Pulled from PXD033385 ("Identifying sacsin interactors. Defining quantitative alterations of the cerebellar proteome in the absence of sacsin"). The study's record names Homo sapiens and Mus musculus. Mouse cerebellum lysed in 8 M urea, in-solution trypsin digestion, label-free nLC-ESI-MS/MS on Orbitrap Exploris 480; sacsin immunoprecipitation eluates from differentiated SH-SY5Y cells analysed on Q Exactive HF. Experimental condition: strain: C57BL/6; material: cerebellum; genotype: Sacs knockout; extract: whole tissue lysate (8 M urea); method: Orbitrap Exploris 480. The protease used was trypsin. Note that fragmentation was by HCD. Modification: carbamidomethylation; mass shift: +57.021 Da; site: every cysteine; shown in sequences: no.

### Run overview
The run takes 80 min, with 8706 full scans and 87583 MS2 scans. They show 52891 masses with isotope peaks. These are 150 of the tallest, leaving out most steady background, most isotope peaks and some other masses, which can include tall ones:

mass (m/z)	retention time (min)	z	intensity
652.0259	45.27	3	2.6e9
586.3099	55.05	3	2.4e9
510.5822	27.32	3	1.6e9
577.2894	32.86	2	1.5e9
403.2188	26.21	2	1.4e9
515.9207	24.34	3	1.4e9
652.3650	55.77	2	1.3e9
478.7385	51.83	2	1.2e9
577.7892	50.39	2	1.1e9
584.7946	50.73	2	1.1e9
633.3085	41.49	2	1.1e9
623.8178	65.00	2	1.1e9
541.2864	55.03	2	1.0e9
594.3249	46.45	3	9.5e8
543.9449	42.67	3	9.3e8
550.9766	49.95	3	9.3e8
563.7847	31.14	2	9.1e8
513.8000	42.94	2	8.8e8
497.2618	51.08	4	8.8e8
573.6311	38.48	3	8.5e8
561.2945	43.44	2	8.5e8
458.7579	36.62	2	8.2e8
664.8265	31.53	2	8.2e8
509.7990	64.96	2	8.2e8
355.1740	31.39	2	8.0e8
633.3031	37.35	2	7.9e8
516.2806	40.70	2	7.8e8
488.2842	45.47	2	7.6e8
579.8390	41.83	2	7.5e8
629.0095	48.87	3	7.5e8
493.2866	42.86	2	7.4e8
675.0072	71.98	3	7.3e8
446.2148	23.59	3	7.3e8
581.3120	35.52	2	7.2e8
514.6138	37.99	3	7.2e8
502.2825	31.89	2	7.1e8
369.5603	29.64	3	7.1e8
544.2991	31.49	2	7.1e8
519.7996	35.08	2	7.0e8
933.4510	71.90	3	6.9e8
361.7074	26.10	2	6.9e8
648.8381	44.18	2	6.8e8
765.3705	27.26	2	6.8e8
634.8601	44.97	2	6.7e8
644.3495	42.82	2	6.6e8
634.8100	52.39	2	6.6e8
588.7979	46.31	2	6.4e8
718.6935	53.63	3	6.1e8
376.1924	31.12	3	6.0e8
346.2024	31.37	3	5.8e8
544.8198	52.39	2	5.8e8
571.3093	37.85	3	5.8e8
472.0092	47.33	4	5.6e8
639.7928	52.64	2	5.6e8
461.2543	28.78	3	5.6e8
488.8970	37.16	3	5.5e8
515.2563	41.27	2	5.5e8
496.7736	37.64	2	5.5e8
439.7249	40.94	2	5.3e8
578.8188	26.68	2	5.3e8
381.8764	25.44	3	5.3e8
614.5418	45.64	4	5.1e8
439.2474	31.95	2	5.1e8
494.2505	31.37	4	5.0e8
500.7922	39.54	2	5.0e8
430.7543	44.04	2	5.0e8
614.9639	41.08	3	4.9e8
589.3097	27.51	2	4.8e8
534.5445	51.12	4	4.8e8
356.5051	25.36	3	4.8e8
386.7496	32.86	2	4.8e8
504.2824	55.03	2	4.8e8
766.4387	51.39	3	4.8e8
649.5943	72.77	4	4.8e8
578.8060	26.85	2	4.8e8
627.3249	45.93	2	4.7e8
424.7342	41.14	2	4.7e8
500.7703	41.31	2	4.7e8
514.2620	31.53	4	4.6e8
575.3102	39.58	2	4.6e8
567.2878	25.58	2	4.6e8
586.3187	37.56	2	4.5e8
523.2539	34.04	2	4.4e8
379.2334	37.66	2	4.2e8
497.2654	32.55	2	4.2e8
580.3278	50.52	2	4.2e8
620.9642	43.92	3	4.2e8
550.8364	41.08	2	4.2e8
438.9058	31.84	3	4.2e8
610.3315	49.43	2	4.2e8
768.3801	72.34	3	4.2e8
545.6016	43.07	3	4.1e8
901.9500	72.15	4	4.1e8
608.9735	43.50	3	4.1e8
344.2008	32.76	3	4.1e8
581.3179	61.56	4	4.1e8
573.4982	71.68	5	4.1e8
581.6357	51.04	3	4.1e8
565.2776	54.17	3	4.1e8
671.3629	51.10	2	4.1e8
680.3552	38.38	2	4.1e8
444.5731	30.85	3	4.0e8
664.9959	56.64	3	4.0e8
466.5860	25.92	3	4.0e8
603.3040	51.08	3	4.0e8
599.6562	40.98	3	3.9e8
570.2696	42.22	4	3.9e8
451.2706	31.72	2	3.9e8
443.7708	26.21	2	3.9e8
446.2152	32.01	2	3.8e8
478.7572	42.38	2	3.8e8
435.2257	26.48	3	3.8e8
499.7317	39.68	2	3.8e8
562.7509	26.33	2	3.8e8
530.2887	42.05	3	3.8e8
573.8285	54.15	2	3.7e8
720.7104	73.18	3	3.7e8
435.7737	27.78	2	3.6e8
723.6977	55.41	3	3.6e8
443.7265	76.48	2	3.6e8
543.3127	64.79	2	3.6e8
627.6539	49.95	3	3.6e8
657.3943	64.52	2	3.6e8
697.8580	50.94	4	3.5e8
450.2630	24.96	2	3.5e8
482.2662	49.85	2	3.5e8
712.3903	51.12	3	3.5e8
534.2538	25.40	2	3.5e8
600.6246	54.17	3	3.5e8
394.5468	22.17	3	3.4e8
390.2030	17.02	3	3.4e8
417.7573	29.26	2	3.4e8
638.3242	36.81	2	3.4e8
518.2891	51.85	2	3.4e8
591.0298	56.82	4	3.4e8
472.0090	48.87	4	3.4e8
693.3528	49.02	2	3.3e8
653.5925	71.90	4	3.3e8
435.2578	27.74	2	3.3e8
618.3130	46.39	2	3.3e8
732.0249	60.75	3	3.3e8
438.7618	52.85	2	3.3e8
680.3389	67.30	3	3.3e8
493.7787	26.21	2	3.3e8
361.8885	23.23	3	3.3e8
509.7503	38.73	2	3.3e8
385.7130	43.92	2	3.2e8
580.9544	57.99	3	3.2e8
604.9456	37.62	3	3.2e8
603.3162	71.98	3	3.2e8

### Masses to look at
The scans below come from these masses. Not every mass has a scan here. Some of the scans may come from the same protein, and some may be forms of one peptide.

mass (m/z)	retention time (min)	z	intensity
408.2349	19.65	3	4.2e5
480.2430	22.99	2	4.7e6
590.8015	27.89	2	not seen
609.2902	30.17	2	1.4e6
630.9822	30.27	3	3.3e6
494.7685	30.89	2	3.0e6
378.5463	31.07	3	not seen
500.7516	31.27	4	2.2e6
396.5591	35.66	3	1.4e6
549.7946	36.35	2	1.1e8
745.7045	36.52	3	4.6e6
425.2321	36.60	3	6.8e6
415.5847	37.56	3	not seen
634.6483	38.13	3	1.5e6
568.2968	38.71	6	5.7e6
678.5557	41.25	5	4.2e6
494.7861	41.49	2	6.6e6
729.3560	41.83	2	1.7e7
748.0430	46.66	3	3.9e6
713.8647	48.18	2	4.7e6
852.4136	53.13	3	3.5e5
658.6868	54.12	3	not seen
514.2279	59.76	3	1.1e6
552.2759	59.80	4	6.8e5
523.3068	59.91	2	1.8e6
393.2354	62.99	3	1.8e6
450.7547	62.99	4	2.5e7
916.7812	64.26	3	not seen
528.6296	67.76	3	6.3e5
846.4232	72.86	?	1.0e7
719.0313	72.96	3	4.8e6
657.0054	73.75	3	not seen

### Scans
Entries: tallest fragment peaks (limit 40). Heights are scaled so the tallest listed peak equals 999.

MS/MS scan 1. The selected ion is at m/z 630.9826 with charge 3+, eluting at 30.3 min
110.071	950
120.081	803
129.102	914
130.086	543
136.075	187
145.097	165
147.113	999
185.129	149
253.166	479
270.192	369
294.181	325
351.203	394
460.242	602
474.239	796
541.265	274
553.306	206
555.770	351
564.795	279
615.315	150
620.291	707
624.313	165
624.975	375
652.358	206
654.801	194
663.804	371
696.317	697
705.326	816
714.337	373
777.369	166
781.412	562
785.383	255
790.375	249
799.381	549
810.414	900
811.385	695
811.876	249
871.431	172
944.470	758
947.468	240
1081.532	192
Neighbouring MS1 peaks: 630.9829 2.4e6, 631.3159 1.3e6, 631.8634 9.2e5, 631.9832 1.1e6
Candidate: IRPGEQEHYESTIGFK
Conf.: very high, 99%
Peak labels:
147.113 → y1
110.071 → Imm-H
129.102 → y1-H2O
810.414 → b7
705.326 → b12-H2O^2+
120.081 → Imm-F
474.239 → b8^2+
944.470 → y8
620.291 → b10^2+
811.385 → y14^2+
781.412 → y7
799.381 → b14^2+
130.086 → y1-NH3
253.166 → b2-NH3
351.203 → y3
624.975 → parent-H2O^3+
714.337 → b12^2+
663.804 → b11^2+
270.192 → b2
555.770 → b9^2+
294.181 → y2
541.265 → y9^2+
790.375 → b14-H2O^2+
947.468 → b8
553.306 → b5
652.358 → y6
654.801 → b11-H2O^2+
1081.532 → y9
136.075 → Imm-Y

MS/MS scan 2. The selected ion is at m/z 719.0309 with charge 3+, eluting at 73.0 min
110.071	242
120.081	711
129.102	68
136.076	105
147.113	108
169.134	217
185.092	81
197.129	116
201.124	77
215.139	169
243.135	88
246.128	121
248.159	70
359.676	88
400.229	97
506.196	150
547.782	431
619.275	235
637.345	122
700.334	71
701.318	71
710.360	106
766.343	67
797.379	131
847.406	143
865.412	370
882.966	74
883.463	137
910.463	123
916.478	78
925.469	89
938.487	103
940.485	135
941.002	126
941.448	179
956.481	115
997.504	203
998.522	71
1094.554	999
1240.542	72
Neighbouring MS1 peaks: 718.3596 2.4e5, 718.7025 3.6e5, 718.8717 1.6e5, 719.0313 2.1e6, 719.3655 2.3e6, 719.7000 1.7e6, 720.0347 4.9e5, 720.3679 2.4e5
Candidate: TM[Oxidation]EQIVFPVPSICEFLTK
Conf.: very high, 99%
Peak labels:
1094.554 → y9
120.081 → Imm-F
547.782 → y9^2+
865.412 → b7
619.275 → b5
169.134 → int(PV-CO)
997.504 → y8
215.139 → int(LT)
506.196 → b4
847.406 → b7-H2O
797.379 → y6
910.463 → y7
637.345 → y5
197.129 → int(PV)
147.113 → y1
710.360 → y12-H2O^2+
185.092 → b2-CH4SO
201.124 → int(SI)
701.318 → b6-NH3
700.334 → b6-H2O
248.159 → y2
129.102 → y1-H2O

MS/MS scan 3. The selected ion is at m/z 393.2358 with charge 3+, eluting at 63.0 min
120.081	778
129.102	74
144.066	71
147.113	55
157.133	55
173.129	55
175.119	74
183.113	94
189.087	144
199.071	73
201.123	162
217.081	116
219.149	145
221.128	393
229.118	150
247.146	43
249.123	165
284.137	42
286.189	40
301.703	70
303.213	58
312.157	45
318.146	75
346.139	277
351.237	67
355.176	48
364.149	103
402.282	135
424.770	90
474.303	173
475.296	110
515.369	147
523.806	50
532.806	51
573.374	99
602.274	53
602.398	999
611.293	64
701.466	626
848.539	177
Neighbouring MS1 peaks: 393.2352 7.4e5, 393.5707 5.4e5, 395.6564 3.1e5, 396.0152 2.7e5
Candidate: IDTFVSLVRK
Conf.: very high, 99%
Peak labels:
602.398 → y5
120.081 → Imm-F
701.466 → y6
221.128 → int(TF-CO)
346.139 → int(DTF-H2O)
848.539 → y7
249.123 → int(TF)
201.123 → a2
229.118 → b2
515.369 → y4
219.149 → int(FV-CO)
189.087 → int(DT-CO)
402.282 → y3
217.081 → int(DT)
475.296 → y8^2+
364.149 → int(DTF)
424.770 → y7^2+
129.102 → y1-H2O
199.071 → int(DT-H2O)
301.703 → y5^2+
351.237 → y6^2+
303.213 → y2
147.113 → y1
532.806 → y9^2+
523.806 → y9-H2O^2+
312.157 → b3-H2O
247.146 → int(FV)
286.189 → y2-NH3

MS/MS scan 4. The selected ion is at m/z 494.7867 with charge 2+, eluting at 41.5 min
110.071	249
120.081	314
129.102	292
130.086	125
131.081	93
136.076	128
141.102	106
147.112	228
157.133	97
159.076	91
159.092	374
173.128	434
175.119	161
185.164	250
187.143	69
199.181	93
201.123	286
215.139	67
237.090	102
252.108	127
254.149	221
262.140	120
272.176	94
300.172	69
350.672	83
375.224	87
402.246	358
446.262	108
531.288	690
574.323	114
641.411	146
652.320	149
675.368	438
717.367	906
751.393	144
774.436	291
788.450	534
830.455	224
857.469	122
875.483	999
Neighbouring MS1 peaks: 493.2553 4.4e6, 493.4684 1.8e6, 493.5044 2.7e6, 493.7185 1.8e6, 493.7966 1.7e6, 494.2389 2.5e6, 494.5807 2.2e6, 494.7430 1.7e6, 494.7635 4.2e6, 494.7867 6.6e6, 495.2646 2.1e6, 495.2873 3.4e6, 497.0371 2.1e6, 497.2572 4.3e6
Candidate: ISLTQALDK
Conf.: very high, 99%
Peak labels:
875.483 → y8
788.450 → y7
675.368 → y6
173.128 → a2
129.102 → y1-H2O
201.123 → b2
147.112 → y1
130.086 → y1-NH3
857.469 → y8-H2O
262.140 → y2
574.323 → y5
446.262 → y4
375.224 → y3

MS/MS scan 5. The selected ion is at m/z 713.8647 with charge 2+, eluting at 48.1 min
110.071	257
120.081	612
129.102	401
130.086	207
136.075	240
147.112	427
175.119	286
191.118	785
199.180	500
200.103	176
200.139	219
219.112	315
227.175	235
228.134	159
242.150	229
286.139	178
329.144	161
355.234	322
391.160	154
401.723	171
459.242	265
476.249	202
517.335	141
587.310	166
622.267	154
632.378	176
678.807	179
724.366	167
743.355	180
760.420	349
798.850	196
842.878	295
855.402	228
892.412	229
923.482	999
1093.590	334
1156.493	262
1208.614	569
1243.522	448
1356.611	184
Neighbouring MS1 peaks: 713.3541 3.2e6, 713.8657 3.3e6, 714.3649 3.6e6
Candidate: AFDGLYQDTAVVK
Conf.: very high, 99%
Peak labels:
923.482 → y8
191.118 → a2
120.081 → Imm-F
1208.614 → y11
147.112 → y1
129.102 → y1-H2O
760.420 → y7
1093.590 → y10
219.112 → b2
136.075 → Imm-Y
130.086 → y1-NH3
286.139 → int(DGL)
391.160 → b4
517.335 → y5

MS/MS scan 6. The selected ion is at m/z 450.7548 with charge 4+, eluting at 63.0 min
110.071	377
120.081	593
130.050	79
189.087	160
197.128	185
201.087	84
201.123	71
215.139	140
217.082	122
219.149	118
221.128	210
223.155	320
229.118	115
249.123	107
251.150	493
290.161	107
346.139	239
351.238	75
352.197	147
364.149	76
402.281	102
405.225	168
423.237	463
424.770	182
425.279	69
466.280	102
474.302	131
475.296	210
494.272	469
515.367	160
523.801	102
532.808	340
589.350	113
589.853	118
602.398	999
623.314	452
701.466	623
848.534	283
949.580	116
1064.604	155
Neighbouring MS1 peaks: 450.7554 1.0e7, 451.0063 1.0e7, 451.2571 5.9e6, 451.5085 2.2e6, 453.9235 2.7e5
Compared with scan 3, the neutral mass is about 622.30 Da heavier. The two peak together, so the shorter may have broken off the longer in the ion source. Recurring here: scan 3's y4, y5, y6, y6^2+, y7, y7^2+, y8^2+ and y9^2+.
Candidate: HITAAEIDTFVSLVRK
Conf.: very high, 99%
Peak labels:
602.398 → y5
701.466 → y6
120.081 → Imm-F
251.150 → b2
494.272 → b5
423.237 → b4
623.314 → b6
110.071 → Imm-H
532.808 → y9^2+
223.155 → a2
848.534 → y7
346.139 → int(DTF-H2O)
475.296 → y8^2+
221.128 → int(TF-CO)
197.128 → int(IT-H2O)
424.770 → y7^2+
405.225 → b4-H2O
189.087 → int(DT-CO)
515.367 → y4
1064.604 → y9
352.197 → b3
215.139 → int(IT)
217.082 → int(DT)
589.853 → y10^2+ 13C
949.580 → y8
229.118 → int(ID)
589.350 → y10^2+
249.123 → int(TF)
466.280 → a5
402.281 → y3
523.801 → y9-H2O^2+
201.087 → int(AE)
364.149 → int(DTF)
351.238 → y6^2+
201.123 → int(SL)

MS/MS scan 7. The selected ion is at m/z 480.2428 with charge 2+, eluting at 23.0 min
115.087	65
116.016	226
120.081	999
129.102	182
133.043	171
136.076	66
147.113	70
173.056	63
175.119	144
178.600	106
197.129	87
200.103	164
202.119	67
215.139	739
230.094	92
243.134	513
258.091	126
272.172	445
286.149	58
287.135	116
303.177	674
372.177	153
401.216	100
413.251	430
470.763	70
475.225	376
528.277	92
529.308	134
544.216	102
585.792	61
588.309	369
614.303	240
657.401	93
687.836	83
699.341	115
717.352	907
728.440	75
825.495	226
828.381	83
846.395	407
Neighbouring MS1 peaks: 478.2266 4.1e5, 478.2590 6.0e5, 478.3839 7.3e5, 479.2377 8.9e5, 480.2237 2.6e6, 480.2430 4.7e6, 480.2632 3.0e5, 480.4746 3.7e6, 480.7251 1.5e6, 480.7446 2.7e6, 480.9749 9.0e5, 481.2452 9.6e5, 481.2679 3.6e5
Candidate: LEELGDQR
Conf.: very high, 99%
Peak labels:
717.352 → y6
215.139 → a2
303.177 → y2
243.134 → b2
846.395 → y7
475.225 → y4
588.309 → y5
372.177 → b3
175.119 → y1
699.341 → y6-H2O
828.381 → y7-H2O
173.056 → int(GD)
286.149 → y2-NH3
Probably mixed in: AQSPCFGDDDPAKKEPR (4+, m/z 480.22): b2 200.103, y2 272.172, b3 287.135, y3 401.216, y4 529.308, b5 544.216, y5 657.401, y6 728.440, y7 825.495

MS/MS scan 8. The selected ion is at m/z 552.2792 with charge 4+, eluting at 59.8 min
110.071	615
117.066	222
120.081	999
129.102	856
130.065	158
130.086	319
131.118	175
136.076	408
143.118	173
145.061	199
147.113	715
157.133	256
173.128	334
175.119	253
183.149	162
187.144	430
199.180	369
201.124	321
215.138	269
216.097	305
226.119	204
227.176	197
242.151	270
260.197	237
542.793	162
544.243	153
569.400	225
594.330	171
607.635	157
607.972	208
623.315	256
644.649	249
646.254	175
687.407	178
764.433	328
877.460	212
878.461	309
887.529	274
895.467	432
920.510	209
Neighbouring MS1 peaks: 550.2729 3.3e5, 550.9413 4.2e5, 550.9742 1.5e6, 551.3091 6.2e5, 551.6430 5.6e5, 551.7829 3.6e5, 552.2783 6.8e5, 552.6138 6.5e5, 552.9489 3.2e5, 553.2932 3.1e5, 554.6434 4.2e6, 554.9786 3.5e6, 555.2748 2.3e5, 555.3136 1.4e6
Candidate: GSLQFEDKWDFM[Oxidation]HPIVLK
Conf.: high, 90%
Peak labels:
120.081 → Imm-F
129.102 → y1-H2O
147.113 → y1
110.071 → Imm-H
130.086 → y1-NH3
260.197 → y2
569.400 → y5
117.066 → a2
607.972 → y14^3+ 13C
145.061 → b2
607.635 → y14^3+

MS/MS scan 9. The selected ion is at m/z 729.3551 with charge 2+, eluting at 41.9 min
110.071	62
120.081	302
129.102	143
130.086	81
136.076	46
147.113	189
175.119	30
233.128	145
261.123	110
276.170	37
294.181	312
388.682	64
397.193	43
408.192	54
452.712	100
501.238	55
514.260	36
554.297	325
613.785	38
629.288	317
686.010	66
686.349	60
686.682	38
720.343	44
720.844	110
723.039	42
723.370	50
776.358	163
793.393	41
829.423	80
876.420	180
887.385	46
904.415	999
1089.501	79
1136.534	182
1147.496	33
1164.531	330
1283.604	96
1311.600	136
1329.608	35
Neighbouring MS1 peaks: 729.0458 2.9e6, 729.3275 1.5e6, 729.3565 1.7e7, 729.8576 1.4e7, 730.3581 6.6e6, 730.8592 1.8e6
Candidate: REVEDFQPYFK
Conf.: very high, 99%
Peak labels:
904.415 → b7
1164.531 → b9
554.297 → y4
629.288 → b5
294.181 → y2
120.081 → Imm-F
147.113 → y1
1136.534 → a9
876.420 → a7
776.358 → b6
233.128 → int(PY-CO)
129.102 → y1-H2O
1311.600 → b10
720.844 → parent-NH3^2+
261.123 → int(PY)
452.712 → b7^2+
1283.604 → y10-H2O
130.086 → y1-NH3
829.423 → y6
388.682 → b6^2+
501.238 → b8^2+
408.192 → int(PYF)
136.076 → Imm-Y
887.385 → b7-NH3
276.170 → y2-H2O
514.260 → b4
1147.496 → b9-NH3

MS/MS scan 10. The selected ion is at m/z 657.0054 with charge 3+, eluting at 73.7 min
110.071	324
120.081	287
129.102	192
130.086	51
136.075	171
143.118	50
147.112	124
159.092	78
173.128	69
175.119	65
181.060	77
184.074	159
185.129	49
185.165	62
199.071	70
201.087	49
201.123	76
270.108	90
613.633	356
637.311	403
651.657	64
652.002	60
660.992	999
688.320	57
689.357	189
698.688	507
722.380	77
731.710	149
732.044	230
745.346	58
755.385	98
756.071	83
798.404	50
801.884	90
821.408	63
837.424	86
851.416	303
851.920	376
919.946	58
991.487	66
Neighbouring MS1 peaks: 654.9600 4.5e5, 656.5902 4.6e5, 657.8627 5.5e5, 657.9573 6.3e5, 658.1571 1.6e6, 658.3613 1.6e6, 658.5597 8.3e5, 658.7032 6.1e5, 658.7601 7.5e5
Candidate: not identified

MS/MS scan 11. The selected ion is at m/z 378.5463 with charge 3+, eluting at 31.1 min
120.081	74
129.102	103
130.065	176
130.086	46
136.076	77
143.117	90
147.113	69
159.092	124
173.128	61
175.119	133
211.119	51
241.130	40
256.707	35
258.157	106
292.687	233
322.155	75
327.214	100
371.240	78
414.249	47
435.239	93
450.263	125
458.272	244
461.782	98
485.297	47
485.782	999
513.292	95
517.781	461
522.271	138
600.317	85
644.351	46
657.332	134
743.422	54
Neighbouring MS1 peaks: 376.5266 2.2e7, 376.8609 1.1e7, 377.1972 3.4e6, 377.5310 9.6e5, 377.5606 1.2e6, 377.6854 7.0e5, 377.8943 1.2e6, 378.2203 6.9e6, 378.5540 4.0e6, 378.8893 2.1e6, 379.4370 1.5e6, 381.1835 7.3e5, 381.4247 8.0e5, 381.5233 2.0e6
Candidate: VARVWSLM[Oxidation]R
Conf.: very high, 99%
Peak labels:
485.782 → y8-CH4SO^2+
517.781 → y8^2+
458.272 → y4-CH4SO
522.271 → y4
175.119 → y1
159.092 → Imm-W
258.157 → y2-CH4SO
327.214 → b3
513.292 → int(ARVW)
435.239 → y3
143.117 → a2
371.240 → y3-CH4SO
322.155 → y2
743.422 → y6-CH4SO
644.351 → y5-CH4SO

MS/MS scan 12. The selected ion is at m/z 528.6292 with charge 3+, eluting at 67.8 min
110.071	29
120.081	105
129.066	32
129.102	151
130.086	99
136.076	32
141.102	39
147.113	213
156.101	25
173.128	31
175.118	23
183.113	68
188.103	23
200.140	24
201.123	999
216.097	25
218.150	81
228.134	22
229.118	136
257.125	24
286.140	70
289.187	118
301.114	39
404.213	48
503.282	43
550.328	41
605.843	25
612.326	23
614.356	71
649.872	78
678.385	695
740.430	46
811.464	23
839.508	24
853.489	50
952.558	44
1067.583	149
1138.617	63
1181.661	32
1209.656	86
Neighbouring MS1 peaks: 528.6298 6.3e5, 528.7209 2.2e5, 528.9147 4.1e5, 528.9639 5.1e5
Candidate: DLGAQLDRLVVDAAK
Conf.: very high, 99%
Peak labels:
201.123 → a2
678.385 → y13^2+
147.113 → y1
129.102 → y1-H2O
229.118 → b2
289.187 → y3
130.086 → y1-NH3
218.150 → y2
649.872 → y12^2+
614.356 → y11^2+
286.140 → b3
404.213 → y4
503.282 → y5
550.328 → y10^2+
129.066 → int(GA)
605.843 → y11-NH3^2+
257.125 → int(GAQ)
200.140 → y2-H2O

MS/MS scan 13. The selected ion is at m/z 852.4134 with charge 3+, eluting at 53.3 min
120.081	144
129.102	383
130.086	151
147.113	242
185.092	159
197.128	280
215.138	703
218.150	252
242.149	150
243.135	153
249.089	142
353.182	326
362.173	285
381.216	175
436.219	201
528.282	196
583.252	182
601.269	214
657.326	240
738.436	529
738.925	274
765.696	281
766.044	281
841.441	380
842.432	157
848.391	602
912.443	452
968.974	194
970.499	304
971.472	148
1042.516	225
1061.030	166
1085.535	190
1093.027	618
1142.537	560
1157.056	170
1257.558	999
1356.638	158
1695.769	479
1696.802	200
Candidate: ELQTM[Oxidation]LKPGGQVDGDEALEFYAK
Conf.: very high, 99%
Peak labels:
1257.558 → y11
215.138 → a2
1093.027 → y20^2+
848.391 → y16^2+
1142.537 → y10
1695.769 → y16
912.443 → y17^2+
129.102 → y1-H2O
841.441 → y7
353.182 → b3-H2O
970.499 → y8
362.173 → int(TM[Oxidation]L)
218.150 → y2
147.113 → y1
657.326 → y5
1042.516 → y19^2+
601.269 → b5-H2O
1696.802 → b16-H2O
528.282 → y4
968.974 → y18^2+
1085.535 → y9
381.216 → y3
1157.056 → y21^2+
1061.030 → y20-CH4SO^2+
1356.638 → y12
842.432 → b7-H2O
243.135 → b2
130.086 → y1-NH3
242.149 → int(LQ)
120.081 → Imm-F
249.089 → int(TM[Oxidation])

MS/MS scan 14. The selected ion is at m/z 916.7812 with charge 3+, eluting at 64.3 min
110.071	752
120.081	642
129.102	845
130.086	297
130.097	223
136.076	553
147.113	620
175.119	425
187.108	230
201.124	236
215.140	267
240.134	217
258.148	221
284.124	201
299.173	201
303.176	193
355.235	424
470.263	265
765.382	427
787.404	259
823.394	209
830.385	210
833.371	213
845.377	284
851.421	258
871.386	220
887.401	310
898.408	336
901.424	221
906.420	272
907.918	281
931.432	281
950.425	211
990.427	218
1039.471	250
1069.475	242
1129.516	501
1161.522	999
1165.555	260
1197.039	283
Candidate: LLQAPFTDCGDGPM[Oxidation]LRLEELGDQR selected as M+1
Conf.: moderate, 80%
Other possibilities: LLQAPFTDCGDGP[Oxidation]MLRLEELGDQR selected as M+1 - very low, 10%
The fragments leave the site open.
Peak labels, taking the likeliest candidate:
1161.522 → y20^2+
120.081 → Imm-F
765.382 → y13^2+
175.119 → y1
355.235 → b3
1197.039 → y21^2+
931.432 → y16^2+
1165.555 → b21^2+
851.421 → y15^2+
1039.471 → y18^2+
303.176 → y2

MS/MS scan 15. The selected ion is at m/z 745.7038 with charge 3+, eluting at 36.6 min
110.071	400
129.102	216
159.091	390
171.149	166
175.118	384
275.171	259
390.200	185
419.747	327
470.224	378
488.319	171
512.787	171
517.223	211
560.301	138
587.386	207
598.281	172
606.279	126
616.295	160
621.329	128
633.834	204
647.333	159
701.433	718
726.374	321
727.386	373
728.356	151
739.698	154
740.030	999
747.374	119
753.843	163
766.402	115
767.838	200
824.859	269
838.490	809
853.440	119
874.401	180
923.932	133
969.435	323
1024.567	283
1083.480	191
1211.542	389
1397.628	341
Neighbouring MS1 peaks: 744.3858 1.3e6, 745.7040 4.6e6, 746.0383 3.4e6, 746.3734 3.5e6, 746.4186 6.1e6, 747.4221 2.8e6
Candidate: GNSDRPLNDNQWHNVVITR
Conf.: very high, 99%
Peak labels:
740.030 → parent-NH3^3+
838.490 → y7
701.433 → y6
110.071 → Imm-H
159.091 → Imm-W
1211.542 → b11
175.118 → y1
1397.628 → b12
419.747 → y7^2+
969.435 → b9
1024.567 → y8
824.859 → b14^2+
587.386 → y5
633.834 → y10^2+
767.838 → b13^2+
1083.480 → b10
874.401 → b15^2+
488.319 → y4
512.787 → y8^2+
739.698 → parent-H2O^3+
923.932 → b16^2+
606.279 → b11^2+
853.440 → y14^2+

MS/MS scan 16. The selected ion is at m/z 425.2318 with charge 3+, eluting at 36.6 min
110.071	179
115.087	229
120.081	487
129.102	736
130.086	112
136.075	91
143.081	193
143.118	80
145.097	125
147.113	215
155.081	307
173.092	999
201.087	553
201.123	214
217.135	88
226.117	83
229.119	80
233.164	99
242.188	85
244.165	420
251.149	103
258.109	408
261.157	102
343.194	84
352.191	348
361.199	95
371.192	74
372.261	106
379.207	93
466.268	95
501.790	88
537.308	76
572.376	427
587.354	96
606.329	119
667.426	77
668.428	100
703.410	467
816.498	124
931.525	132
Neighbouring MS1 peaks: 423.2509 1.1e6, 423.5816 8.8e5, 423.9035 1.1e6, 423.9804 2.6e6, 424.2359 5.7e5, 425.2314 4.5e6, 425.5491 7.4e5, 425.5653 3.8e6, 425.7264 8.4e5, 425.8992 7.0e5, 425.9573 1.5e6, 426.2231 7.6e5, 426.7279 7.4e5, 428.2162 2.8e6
Candidate: AEAADLMSLKPK
Conf.: very high, 99%
Peak labels:
173.092 → a2
129.102 → y1-H2O
201.087 → b2
703.410 → y6
572.376 → y5
244.165 → y2
258.109 → int(AAD)
115.087 → int(AA-CO)
147.113 → y1
201.123 → int(SL)
143.081 → int(AA)
931.525 → y8
816.498 → y7
130.086 → y1-NH3
372.261 → y3
466.268 → y8^2+
501.790 → y9^2+
242.188 → int(LK)
229.119 → int(DL)
537.308 → y10^2+
371.192 → int(AADL)

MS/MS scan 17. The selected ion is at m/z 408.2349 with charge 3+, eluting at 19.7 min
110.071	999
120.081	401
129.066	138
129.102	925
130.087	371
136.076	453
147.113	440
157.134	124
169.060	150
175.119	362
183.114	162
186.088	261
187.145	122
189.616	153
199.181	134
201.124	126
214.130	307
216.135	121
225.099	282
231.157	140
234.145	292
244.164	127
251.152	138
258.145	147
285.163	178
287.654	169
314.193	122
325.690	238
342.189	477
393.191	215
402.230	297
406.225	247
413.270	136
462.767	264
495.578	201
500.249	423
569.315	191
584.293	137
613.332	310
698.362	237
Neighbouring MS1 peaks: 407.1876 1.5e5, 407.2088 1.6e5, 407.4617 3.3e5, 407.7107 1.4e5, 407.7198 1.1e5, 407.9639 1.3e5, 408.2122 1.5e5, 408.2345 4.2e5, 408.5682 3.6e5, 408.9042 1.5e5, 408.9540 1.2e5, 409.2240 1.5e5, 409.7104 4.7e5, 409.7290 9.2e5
Candidate: QGILLEHREK
Conf.: very high, 99%
Peak labels:
110.071 → Imm-H
129.102 → y1-H2O
147.113 → y1
130.087 → y1-NH3
402.230 → parent-H2O^3+
462.767 → y7^2+
186.088 → b2
406.225 → y6^2+
698.362 → y5
569.315 → y4
285.163 → y4^2+
169.060 → b2-NH3
258.145 → y2-H2O

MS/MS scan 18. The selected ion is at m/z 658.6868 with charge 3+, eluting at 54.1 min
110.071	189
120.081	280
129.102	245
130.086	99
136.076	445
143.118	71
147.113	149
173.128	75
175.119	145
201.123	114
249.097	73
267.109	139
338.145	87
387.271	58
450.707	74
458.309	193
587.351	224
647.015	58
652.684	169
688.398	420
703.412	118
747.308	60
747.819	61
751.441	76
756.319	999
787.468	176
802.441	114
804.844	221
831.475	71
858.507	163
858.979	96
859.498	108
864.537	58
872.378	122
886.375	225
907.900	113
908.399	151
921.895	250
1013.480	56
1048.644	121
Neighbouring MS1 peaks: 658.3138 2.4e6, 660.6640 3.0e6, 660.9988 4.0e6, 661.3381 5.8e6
Candidate: QEISSLKDELQTALRDK
Conf.: high, 90%
Peak labels:
129.102 → y1-H2O
652.684 → parent-H2O^3+
147.113 → y1
703.412 → y6
802.441 → y14^2+
130.086 → y1-NH3
858.979 → y15^2+
831.475 → y7
1013.480 → b9-NH3

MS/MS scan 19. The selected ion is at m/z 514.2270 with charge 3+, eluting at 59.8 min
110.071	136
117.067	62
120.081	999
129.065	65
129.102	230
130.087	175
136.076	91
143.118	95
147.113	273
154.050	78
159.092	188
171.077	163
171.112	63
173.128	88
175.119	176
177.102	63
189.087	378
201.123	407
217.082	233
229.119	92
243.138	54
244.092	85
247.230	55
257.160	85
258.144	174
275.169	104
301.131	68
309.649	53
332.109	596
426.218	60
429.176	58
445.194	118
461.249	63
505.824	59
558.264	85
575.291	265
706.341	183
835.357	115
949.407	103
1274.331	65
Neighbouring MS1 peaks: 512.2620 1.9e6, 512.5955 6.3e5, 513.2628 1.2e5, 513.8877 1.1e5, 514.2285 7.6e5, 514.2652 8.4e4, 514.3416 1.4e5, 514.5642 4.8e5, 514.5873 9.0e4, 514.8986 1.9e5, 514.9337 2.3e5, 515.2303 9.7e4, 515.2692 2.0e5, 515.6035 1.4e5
Candidate: SEDLFNEMNWQK
Conf.: very high, 99%
Peak labels:
120.081 → Imm-F
332.109 → b3
201.123 → int(DL-CO)
189.087 → a2
147.113 → y1
575.291 → y4
217.082 → b2
129.102 → y1-H2O
159.092 → Imm-W
706.341 → y5
130.087 → y1-NH3
258.144 → y2-NH3
445.194 → b4
835.357 → b7
275.169 → y2
949.407 → y7
229.119 → int(DL)
558.264 → y4-NH3
244.092 → int(NE)
257.160 → y2-H2O
301.131 → int(NW)
461.249 → y3

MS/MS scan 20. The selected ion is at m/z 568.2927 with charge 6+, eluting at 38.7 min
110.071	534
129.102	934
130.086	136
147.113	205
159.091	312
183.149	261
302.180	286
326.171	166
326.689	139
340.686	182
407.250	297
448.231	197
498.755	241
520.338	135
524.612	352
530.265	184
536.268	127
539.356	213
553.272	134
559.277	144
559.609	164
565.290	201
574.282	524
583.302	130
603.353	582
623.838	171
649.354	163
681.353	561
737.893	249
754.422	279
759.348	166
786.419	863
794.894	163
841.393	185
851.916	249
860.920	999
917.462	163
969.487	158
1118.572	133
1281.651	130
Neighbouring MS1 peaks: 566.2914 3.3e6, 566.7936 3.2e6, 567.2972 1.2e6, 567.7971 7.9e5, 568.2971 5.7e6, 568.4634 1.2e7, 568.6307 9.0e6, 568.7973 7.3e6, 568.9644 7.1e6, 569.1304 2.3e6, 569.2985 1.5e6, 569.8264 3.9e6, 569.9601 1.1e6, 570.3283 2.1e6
Candidate: LRHLCTNTWVHSTNIPIDKEEEKPVM[Oxidation]LK
Conf.: high, 90%
Peak labels:
860.920 → b14^2+
129.102 → y1-H2O
786.419 → y13^2+
603.353 → y5
681.353 → y11^2+
110.071 → Imm-H
574.282 → b14^3+
524.612 → y13^3+
159.091 → Imm-W
407.250 → b3
302.180 → y5^2+
754.422 → y13-CH4SO^2+
737.893 → y12^2+
851.916 → b14-H2O^2+
498.755 → b8^2+
539.356 → y5-CH4SO
147.113 → y1
565.290 → parent-H2O^6+
448.231 → b7^2+
340.686 → b5^2+
623.838 → y10^2+
326.171 → int(PID)
649.354 → y11-CH4SO^2+
794.894 → b13-H2O^2+
917.462 → b15^2+
130.086 → y1-NH3
520.338 → b4
1118.572 → y9
1281.651 → b10
536.268 → b13^3+

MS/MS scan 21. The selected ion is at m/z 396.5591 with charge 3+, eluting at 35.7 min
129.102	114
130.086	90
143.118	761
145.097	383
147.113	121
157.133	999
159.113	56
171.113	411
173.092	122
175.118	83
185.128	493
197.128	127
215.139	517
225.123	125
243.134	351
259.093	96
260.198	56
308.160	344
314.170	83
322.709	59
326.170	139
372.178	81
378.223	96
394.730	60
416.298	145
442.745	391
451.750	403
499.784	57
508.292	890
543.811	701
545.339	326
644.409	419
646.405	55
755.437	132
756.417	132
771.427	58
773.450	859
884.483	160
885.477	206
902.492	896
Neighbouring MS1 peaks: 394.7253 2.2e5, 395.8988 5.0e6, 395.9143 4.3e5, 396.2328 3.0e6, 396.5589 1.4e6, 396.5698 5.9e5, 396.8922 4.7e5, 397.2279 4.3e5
Candidate: TALNWRLSAR
Conf.: very high, 99%
Peak labels:
902.492 → y7
508.292 → y8^2+
543.811 → y9^2+
451.750 → y7^2+
442.745 → y7-H2O^2+
145.097 → a2
884.483 → y7-H2O
173.092 → b2
175.118 → y1
394.730 → y6^2+
771.427 → y6-NH3
499.784 → y8-NH3^2+
Probably mixed in: VALEEVERLK (3+, m/z 395.90): y1 147.113, b2 171.113, y2 260.198, y3 416.298, y4 545.339, y5 644.409, y6 773.450

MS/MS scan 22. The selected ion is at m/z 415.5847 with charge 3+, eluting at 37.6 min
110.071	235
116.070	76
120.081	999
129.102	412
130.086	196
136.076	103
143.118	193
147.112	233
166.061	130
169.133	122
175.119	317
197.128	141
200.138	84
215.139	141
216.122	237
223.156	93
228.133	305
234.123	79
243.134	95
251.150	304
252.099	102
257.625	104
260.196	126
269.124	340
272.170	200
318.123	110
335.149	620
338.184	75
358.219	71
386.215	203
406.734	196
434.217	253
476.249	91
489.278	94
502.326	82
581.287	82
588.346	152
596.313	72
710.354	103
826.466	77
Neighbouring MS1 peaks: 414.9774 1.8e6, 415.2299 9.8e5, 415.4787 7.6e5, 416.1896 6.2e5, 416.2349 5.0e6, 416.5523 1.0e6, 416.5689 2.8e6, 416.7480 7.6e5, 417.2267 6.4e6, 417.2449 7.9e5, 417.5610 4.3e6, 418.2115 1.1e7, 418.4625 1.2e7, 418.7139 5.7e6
Candidate: KRMDLVLELK
Conf.: high, 90%
Peak labels:
129.102 → y1-H2O
147.112 → y1
406.734 → y7-NH3^2+
130.086 → y1-NH3
260.196 → y2
257.625 → b4-NH3^2+
502.326 → y4

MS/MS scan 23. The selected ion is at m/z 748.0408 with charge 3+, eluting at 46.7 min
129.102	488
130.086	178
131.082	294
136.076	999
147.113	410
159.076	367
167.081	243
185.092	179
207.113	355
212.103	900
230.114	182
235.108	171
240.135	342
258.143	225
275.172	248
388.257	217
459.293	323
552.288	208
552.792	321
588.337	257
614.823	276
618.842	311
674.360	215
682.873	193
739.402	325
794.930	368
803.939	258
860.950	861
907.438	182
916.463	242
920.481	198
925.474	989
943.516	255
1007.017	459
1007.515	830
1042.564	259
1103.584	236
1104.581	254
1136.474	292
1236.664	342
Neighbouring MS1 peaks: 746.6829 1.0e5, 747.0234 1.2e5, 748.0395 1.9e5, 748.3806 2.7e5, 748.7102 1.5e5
Candidate: ASAYEDQLQGHVQQVEALQK
Conf.: very high, 99%
Peak labels:
136.076 → Imm-Y
925.474 → y16^2+
212.103 → b3-H2O
860.950 → y15^2+
1007.515 → y17^2+ 13C
129.102 → y1-H2O
1007.017 → y17^2+
147.113 → y1
794.930 → y14-NH3^2+
159.076 → b2
207.113 → int(AY-CO)
1236.664 → y11
739.402 → y13^2+
459.293 → y4
618.842 → y11^2+
131.082 → a2
588.337 → y5
943.516 → y8
275.172 → y2
916.463 → y16-H2O^2+
258.143 → y2-NH3
388.257 → y3
674.360 → y12-NH3^2+
682.873 → y12^2+
230.114 → b3
130.086 → y1-NH3
235.108 → int(AY)

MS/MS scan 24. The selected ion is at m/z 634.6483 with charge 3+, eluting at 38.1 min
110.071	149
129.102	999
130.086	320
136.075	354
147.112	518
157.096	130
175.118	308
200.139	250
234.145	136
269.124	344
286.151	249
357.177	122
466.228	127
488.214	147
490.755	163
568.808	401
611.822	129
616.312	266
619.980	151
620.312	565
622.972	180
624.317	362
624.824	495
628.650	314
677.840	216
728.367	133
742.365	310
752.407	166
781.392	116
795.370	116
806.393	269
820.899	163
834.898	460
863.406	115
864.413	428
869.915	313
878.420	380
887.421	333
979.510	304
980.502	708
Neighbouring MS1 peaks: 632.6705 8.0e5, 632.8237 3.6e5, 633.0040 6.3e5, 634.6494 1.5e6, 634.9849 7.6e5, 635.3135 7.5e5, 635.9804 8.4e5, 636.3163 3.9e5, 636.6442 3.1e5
Candidate: [Carbamyl]-LRIYYTTERDEQGSK
Conf.: moderate, 65%
Peak labels:
129.102 → a1
147.112 → y1
834.898 → b13^2+
864.413 → y14-H2O^2+
878.420 → b14^2+
136.075 → Imm-Y
130.086 → y1-NH3
628.650 → parent-H2O^3+
869.915 → b14-NH3^2+
742.365 → b11^2+
806.393 → b12^2+
286.151 → int(ER)
677.840 → b10^2+
752.407 → b5
234.145 → y2
157.096 → b1
611.822 → b9-NH3^2+
795.370 → y13^2+

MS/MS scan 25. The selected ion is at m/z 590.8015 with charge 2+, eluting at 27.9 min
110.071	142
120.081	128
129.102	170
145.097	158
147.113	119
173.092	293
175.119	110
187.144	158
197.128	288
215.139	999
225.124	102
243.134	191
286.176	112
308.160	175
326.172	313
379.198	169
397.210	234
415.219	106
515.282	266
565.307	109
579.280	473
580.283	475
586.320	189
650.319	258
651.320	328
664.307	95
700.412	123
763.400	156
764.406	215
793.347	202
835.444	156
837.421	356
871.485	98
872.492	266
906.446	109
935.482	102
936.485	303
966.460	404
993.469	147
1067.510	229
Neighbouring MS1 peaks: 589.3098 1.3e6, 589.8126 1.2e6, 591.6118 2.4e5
Candidate: ITEGNTGSVFR
Conf.: very high, 99%
Peak labels:
215.139 → b2
966.460 → y9
837.421 → y8
326.172 → b3-H2O
197.128 → b2-H2O
1067.510 → y10
187.144 → a2
120.081 → Imm-F
175.119 → y1
565.307 → y5
Probably mixed in: EITALAPSTM[Oxidation]K (2+, m/z 589.31): y1 147.113, b2 243.134, b4 415.219, y5 579.280, y6 650.319, y7 763.400, y9 935.482

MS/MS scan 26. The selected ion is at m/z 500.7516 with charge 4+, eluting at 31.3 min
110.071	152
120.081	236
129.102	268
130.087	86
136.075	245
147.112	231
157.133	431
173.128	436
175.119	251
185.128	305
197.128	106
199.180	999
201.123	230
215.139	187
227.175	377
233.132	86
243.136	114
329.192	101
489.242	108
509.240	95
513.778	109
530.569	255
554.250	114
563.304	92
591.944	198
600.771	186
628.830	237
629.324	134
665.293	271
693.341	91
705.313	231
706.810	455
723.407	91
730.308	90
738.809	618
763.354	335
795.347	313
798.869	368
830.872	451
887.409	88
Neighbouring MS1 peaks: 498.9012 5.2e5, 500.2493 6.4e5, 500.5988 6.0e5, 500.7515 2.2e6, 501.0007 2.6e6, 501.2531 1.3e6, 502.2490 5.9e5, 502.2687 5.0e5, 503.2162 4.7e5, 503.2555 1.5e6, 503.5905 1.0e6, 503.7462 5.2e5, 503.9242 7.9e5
Candidate: LLLAIM[Oxidation]ESRHDSENAER
Conf.: moderate, 70%
Other possibilities: LLLALM[Oxidation]ESRHDSENAER - very low, 25%
Mass alone cannot separate the I and L versions.
Peak labels, taking the likeliest candidate:
199.180 → a2
738.809 → y12^2+
706.810 → y12-CH4SO^2+
830.872 → y14^2+
157.133 → int(LA-CO)
227.175 → b2
798.869 → y14-CH4SO^2+
763.354 → y13-CH4SO^2+
795.347 → y13^2+
185.128 → int(LA)
665.293 → y11^2+
530.569 → y13^3+
175.119 → y1
705.313 → y6
591.944 → y15^3+
600.771 → y10^2+
110.071 → Imm-H
554.250 → y14^3+
489.242 → y4
887.409 → y15^2+

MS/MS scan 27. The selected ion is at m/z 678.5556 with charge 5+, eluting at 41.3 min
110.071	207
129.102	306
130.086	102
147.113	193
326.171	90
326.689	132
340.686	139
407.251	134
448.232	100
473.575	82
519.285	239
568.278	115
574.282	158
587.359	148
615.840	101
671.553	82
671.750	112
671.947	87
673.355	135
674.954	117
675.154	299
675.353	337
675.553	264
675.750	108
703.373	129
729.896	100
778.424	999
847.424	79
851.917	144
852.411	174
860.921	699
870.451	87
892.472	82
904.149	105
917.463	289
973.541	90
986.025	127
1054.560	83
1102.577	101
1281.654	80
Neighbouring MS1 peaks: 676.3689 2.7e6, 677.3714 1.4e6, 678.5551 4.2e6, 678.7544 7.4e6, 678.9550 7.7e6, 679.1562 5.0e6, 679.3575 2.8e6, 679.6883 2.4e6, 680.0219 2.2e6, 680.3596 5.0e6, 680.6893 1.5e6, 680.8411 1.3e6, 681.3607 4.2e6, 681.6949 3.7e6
Against scan 20, this peptide measures about 15.97 Da lighter. Recurring here: that scan's b3, b5^2+, b7^2+, b10, b14^2+, b14^3+, b15^2+ and y1. Shifted by that mass, divided by the ion's charge: that scan's y9 to 1102.577, y10^2+ to 615.840, y11^2+ to 673.355, y12^2+ to 729.896, y13^2+ to 778.424.
Candidate: LRHLCTNTWVHSTNIPIDKEEEKPVMLK
Conf.: very high, 99%
Peak labels:
778.424 → y13^2+
860.921 → b14^2+
675.353 → parent-NH3^5+ 13C
129.102 → y1-H2O
675.154 → parent-NH3^5+
917.463 → b15^2+
675.553 → parent-NH3^5+ 13C2
519.285 → y13^3+
110.071 → Imm-H
147.113 → y1
852.411 → b14-NH3^2+
574.282 → b14^3+
587.359 → y5
851.917 → b14-H2O^2+
340.686 → b5^2+
673.355 → y11^2+
407.251 → b3
703.373 → y18^3+
986.025 → y17^2+
674.954 → parent-H2O^5+
675.750 → parent-NH3^5+ 13C3
130.086 → y1-NH3
615.840 → y10^2+
1102.577 → y9
729.896 → y12^2+
448.232 → b7^2+
973.541 → y8
326.171 → int(PID)
1054.560 → y18^2+
473.575 → b11^3+
1281.654 → b10

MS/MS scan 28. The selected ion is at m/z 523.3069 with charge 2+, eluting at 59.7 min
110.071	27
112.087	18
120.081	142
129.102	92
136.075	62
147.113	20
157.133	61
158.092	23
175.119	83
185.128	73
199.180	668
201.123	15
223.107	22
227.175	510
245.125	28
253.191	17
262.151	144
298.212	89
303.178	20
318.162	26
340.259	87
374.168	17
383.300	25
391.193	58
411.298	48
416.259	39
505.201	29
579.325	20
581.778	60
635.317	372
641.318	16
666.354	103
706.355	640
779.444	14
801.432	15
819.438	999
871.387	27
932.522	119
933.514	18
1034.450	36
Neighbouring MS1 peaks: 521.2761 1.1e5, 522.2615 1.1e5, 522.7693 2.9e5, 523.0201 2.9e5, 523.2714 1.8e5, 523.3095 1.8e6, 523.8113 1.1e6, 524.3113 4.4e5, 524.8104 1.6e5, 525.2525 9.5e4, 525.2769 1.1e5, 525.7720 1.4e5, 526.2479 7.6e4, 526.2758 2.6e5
Candidate: LLLAIMESR
Conf.: moderate, 70%
Other possibilities: LLLALMESR - very low, 25%
Mass alone cannot separate the I and L versions.
Peak labels, taking the likeliest candidate:
819.438 → y7
199.180 → a2
706.355 → y6
227.175 → b2
635.317 → y5
262.151 → y2
932.522 → y8
298.212 → int(LLA)
340.259 → b3
175.119 → y1
185.128 → int(LA)
157.133 → int(LA-CO)
391.193 → y3
411.298 → b4
245.125 → y2-NH3
318.162 → y5^2+
383.300 → a4
158.092 → y1-NH3
112.087 → Imm-R-NH3
374.168 → y3-NH3
801.432 → y7-H2O
Probably mixed in: KYEGGRELNDFISYLQR (4+, m/z 522.77): y2 303.178, y3 416.259, y4 579.325, y5 666.354, y6 779.444

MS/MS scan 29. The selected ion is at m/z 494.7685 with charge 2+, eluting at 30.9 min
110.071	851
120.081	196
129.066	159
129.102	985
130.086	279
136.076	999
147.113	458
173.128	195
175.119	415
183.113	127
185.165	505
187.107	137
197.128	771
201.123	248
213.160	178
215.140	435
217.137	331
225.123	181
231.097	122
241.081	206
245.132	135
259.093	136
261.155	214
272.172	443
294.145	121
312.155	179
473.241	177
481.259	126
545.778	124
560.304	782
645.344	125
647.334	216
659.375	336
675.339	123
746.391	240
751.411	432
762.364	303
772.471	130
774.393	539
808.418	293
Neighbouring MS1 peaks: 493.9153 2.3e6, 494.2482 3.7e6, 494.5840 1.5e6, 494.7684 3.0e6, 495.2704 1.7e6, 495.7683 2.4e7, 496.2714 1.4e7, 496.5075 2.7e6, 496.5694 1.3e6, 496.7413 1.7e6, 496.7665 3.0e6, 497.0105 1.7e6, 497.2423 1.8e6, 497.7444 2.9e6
Candidate: ESLVGLENK
Conf.: very high, 99%
Peak labels:
129.102 → y1-H2O
560.304 → y5
147.113 → y1
659.375 → y6
130.086 → y1-NH3
261.155 → y2
312.155 → b3-H2O

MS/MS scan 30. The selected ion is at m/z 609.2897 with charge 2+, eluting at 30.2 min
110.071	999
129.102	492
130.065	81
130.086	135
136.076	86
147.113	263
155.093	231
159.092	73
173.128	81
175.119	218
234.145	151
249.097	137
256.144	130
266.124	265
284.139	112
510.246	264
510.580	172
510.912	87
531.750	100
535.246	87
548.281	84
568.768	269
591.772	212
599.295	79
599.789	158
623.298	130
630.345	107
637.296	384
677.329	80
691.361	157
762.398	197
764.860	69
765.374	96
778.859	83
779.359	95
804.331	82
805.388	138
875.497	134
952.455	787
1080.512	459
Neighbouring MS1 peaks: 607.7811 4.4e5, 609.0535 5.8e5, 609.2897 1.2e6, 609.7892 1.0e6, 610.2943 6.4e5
Candidate: HQFQELMER
Conf.: very high, 99%
Peak labels:
110.071 → Imm-H
952.455 → y7
1080.512 → y8
266.124 → b2
175.119 → y1
805.388 → y6
249.097 → b2-NH3
531.750 → y8-H2O^2+
548.281 → y4
677.329 → y5

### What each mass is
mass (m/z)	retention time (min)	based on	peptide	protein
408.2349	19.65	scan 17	QGILLEHREK	Prxl2a
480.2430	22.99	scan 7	LEELGDQR	Itpr1
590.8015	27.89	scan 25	ITEGNTGSVFR	Fat2
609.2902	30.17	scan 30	HQFQELMER	Mprip
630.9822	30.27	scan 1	IRPGEQEHYESTIGFK	Epb41
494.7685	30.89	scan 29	ESLVGLENK	Fat2
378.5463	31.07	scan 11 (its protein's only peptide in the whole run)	VARVWSLM[Oxidation]R	Micos13 (rests on one peptide)
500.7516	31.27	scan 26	LLLAIM[Oxidation]ESRHDSENAER (I or L uncertain)	Itpr1 (or a close relative)
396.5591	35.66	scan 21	TALNWRLSAR	Itpr1
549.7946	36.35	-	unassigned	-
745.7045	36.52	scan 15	GNSDRPLNDNQWHNVVITR	Nrxn3
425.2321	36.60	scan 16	AEAADLMSLKPK	Prxl2a
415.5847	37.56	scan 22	KRMDLVLELK	Itpr1
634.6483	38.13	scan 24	[Carbamyl]-LRIYYTTERDEQGSK (uncertain)	Itpr1, if the peptide is right
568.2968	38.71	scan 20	LRHLCTNTWVHSTNIPIDKEEEKPVM[Oxidation]LK	Itpr1
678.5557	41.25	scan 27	LRHLCTNTWVHSTNIPIDKEEEKPVMLK	Itpr1
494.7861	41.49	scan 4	ISLTQALDK	Fat2
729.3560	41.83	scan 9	REVEDFQPYFK	Prxl2a
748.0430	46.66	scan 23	ASAYEDQLQGHVQQVEALQK	Mprip
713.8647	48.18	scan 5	AFDGLYQDTAVVK	Fat2
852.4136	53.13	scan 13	ELQTM[Oxidation]LKPGGQVDGDEALEFYAK	Itpr1
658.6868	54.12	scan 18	QEISSLKDELQTALRDK	Mprip
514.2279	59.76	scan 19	SEDLFNEMNWQK	Itpr1
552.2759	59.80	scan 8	GSLQFEDKWDFM[Oxidation]HPIVLK	Cul5
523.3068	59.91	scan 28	LLLAIMESR (I or L uncertain)	Itpr1 (or a close relative)
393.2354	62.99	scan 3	IDTFVSLVRK	Itpr1
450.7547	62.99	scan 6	HITAAEIDTFVSLVRK	Itpr1
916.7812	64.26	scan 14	LLQAPFTDCGDGPM[Oxidation]LRLEELGDQR selected as M+1 (site uncertain)	Itpr1
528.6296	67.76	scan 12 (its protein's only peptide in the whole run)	DLGAQLDRLVVDAAK	Acap2 (rests on one peptide)
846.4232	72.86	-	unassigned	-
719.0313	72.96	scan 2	TM[Oxidation]EQIVFPVPSICEFLTK	Itpr1
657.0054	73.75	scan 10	unassigned	-

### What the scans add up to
- Scans 2, 3, 6, 7, 13, 14, 19, 20, 21, 22, 26, 27 and 28: 12 peptides of Inositol 1,4,5-trisphosphate-gated calcium channel ITPR1 (Itpr1, P11881). These scans cover residues 390-417, 522-545, 609-624, 1572-1581, 2079-2088, 2094-2110, 2168-2190, 2203-2220 and 2246-2257 of its 2749 residues. 2 of the peptides could also come from a close relative. Scan 24 may belong here too.
- Scans 4, 5, 25 and 29: 4 peptides of Protocadherin Fat 2 (Fat2, Q5F226). These scans cover residues 1943-1964, 2648-2656 and 3468-3478 of its 4351 residues.
- Scans 9, 16 and 17: 3 peptides of Peroxiredoxin-like 2A (Prxl2a, Q9CYH2). These scans cover residues 79-90, 108-118 and 181-190 of its 218 residues.
- Scans 18, 23 and 30: 3 peptides of Myosin phosphatase Rho-interacting protein (Mprip, Q5SWZ5). These scans cover residues 892-911, 957-965 and 2149-2165 of its 2269 residues.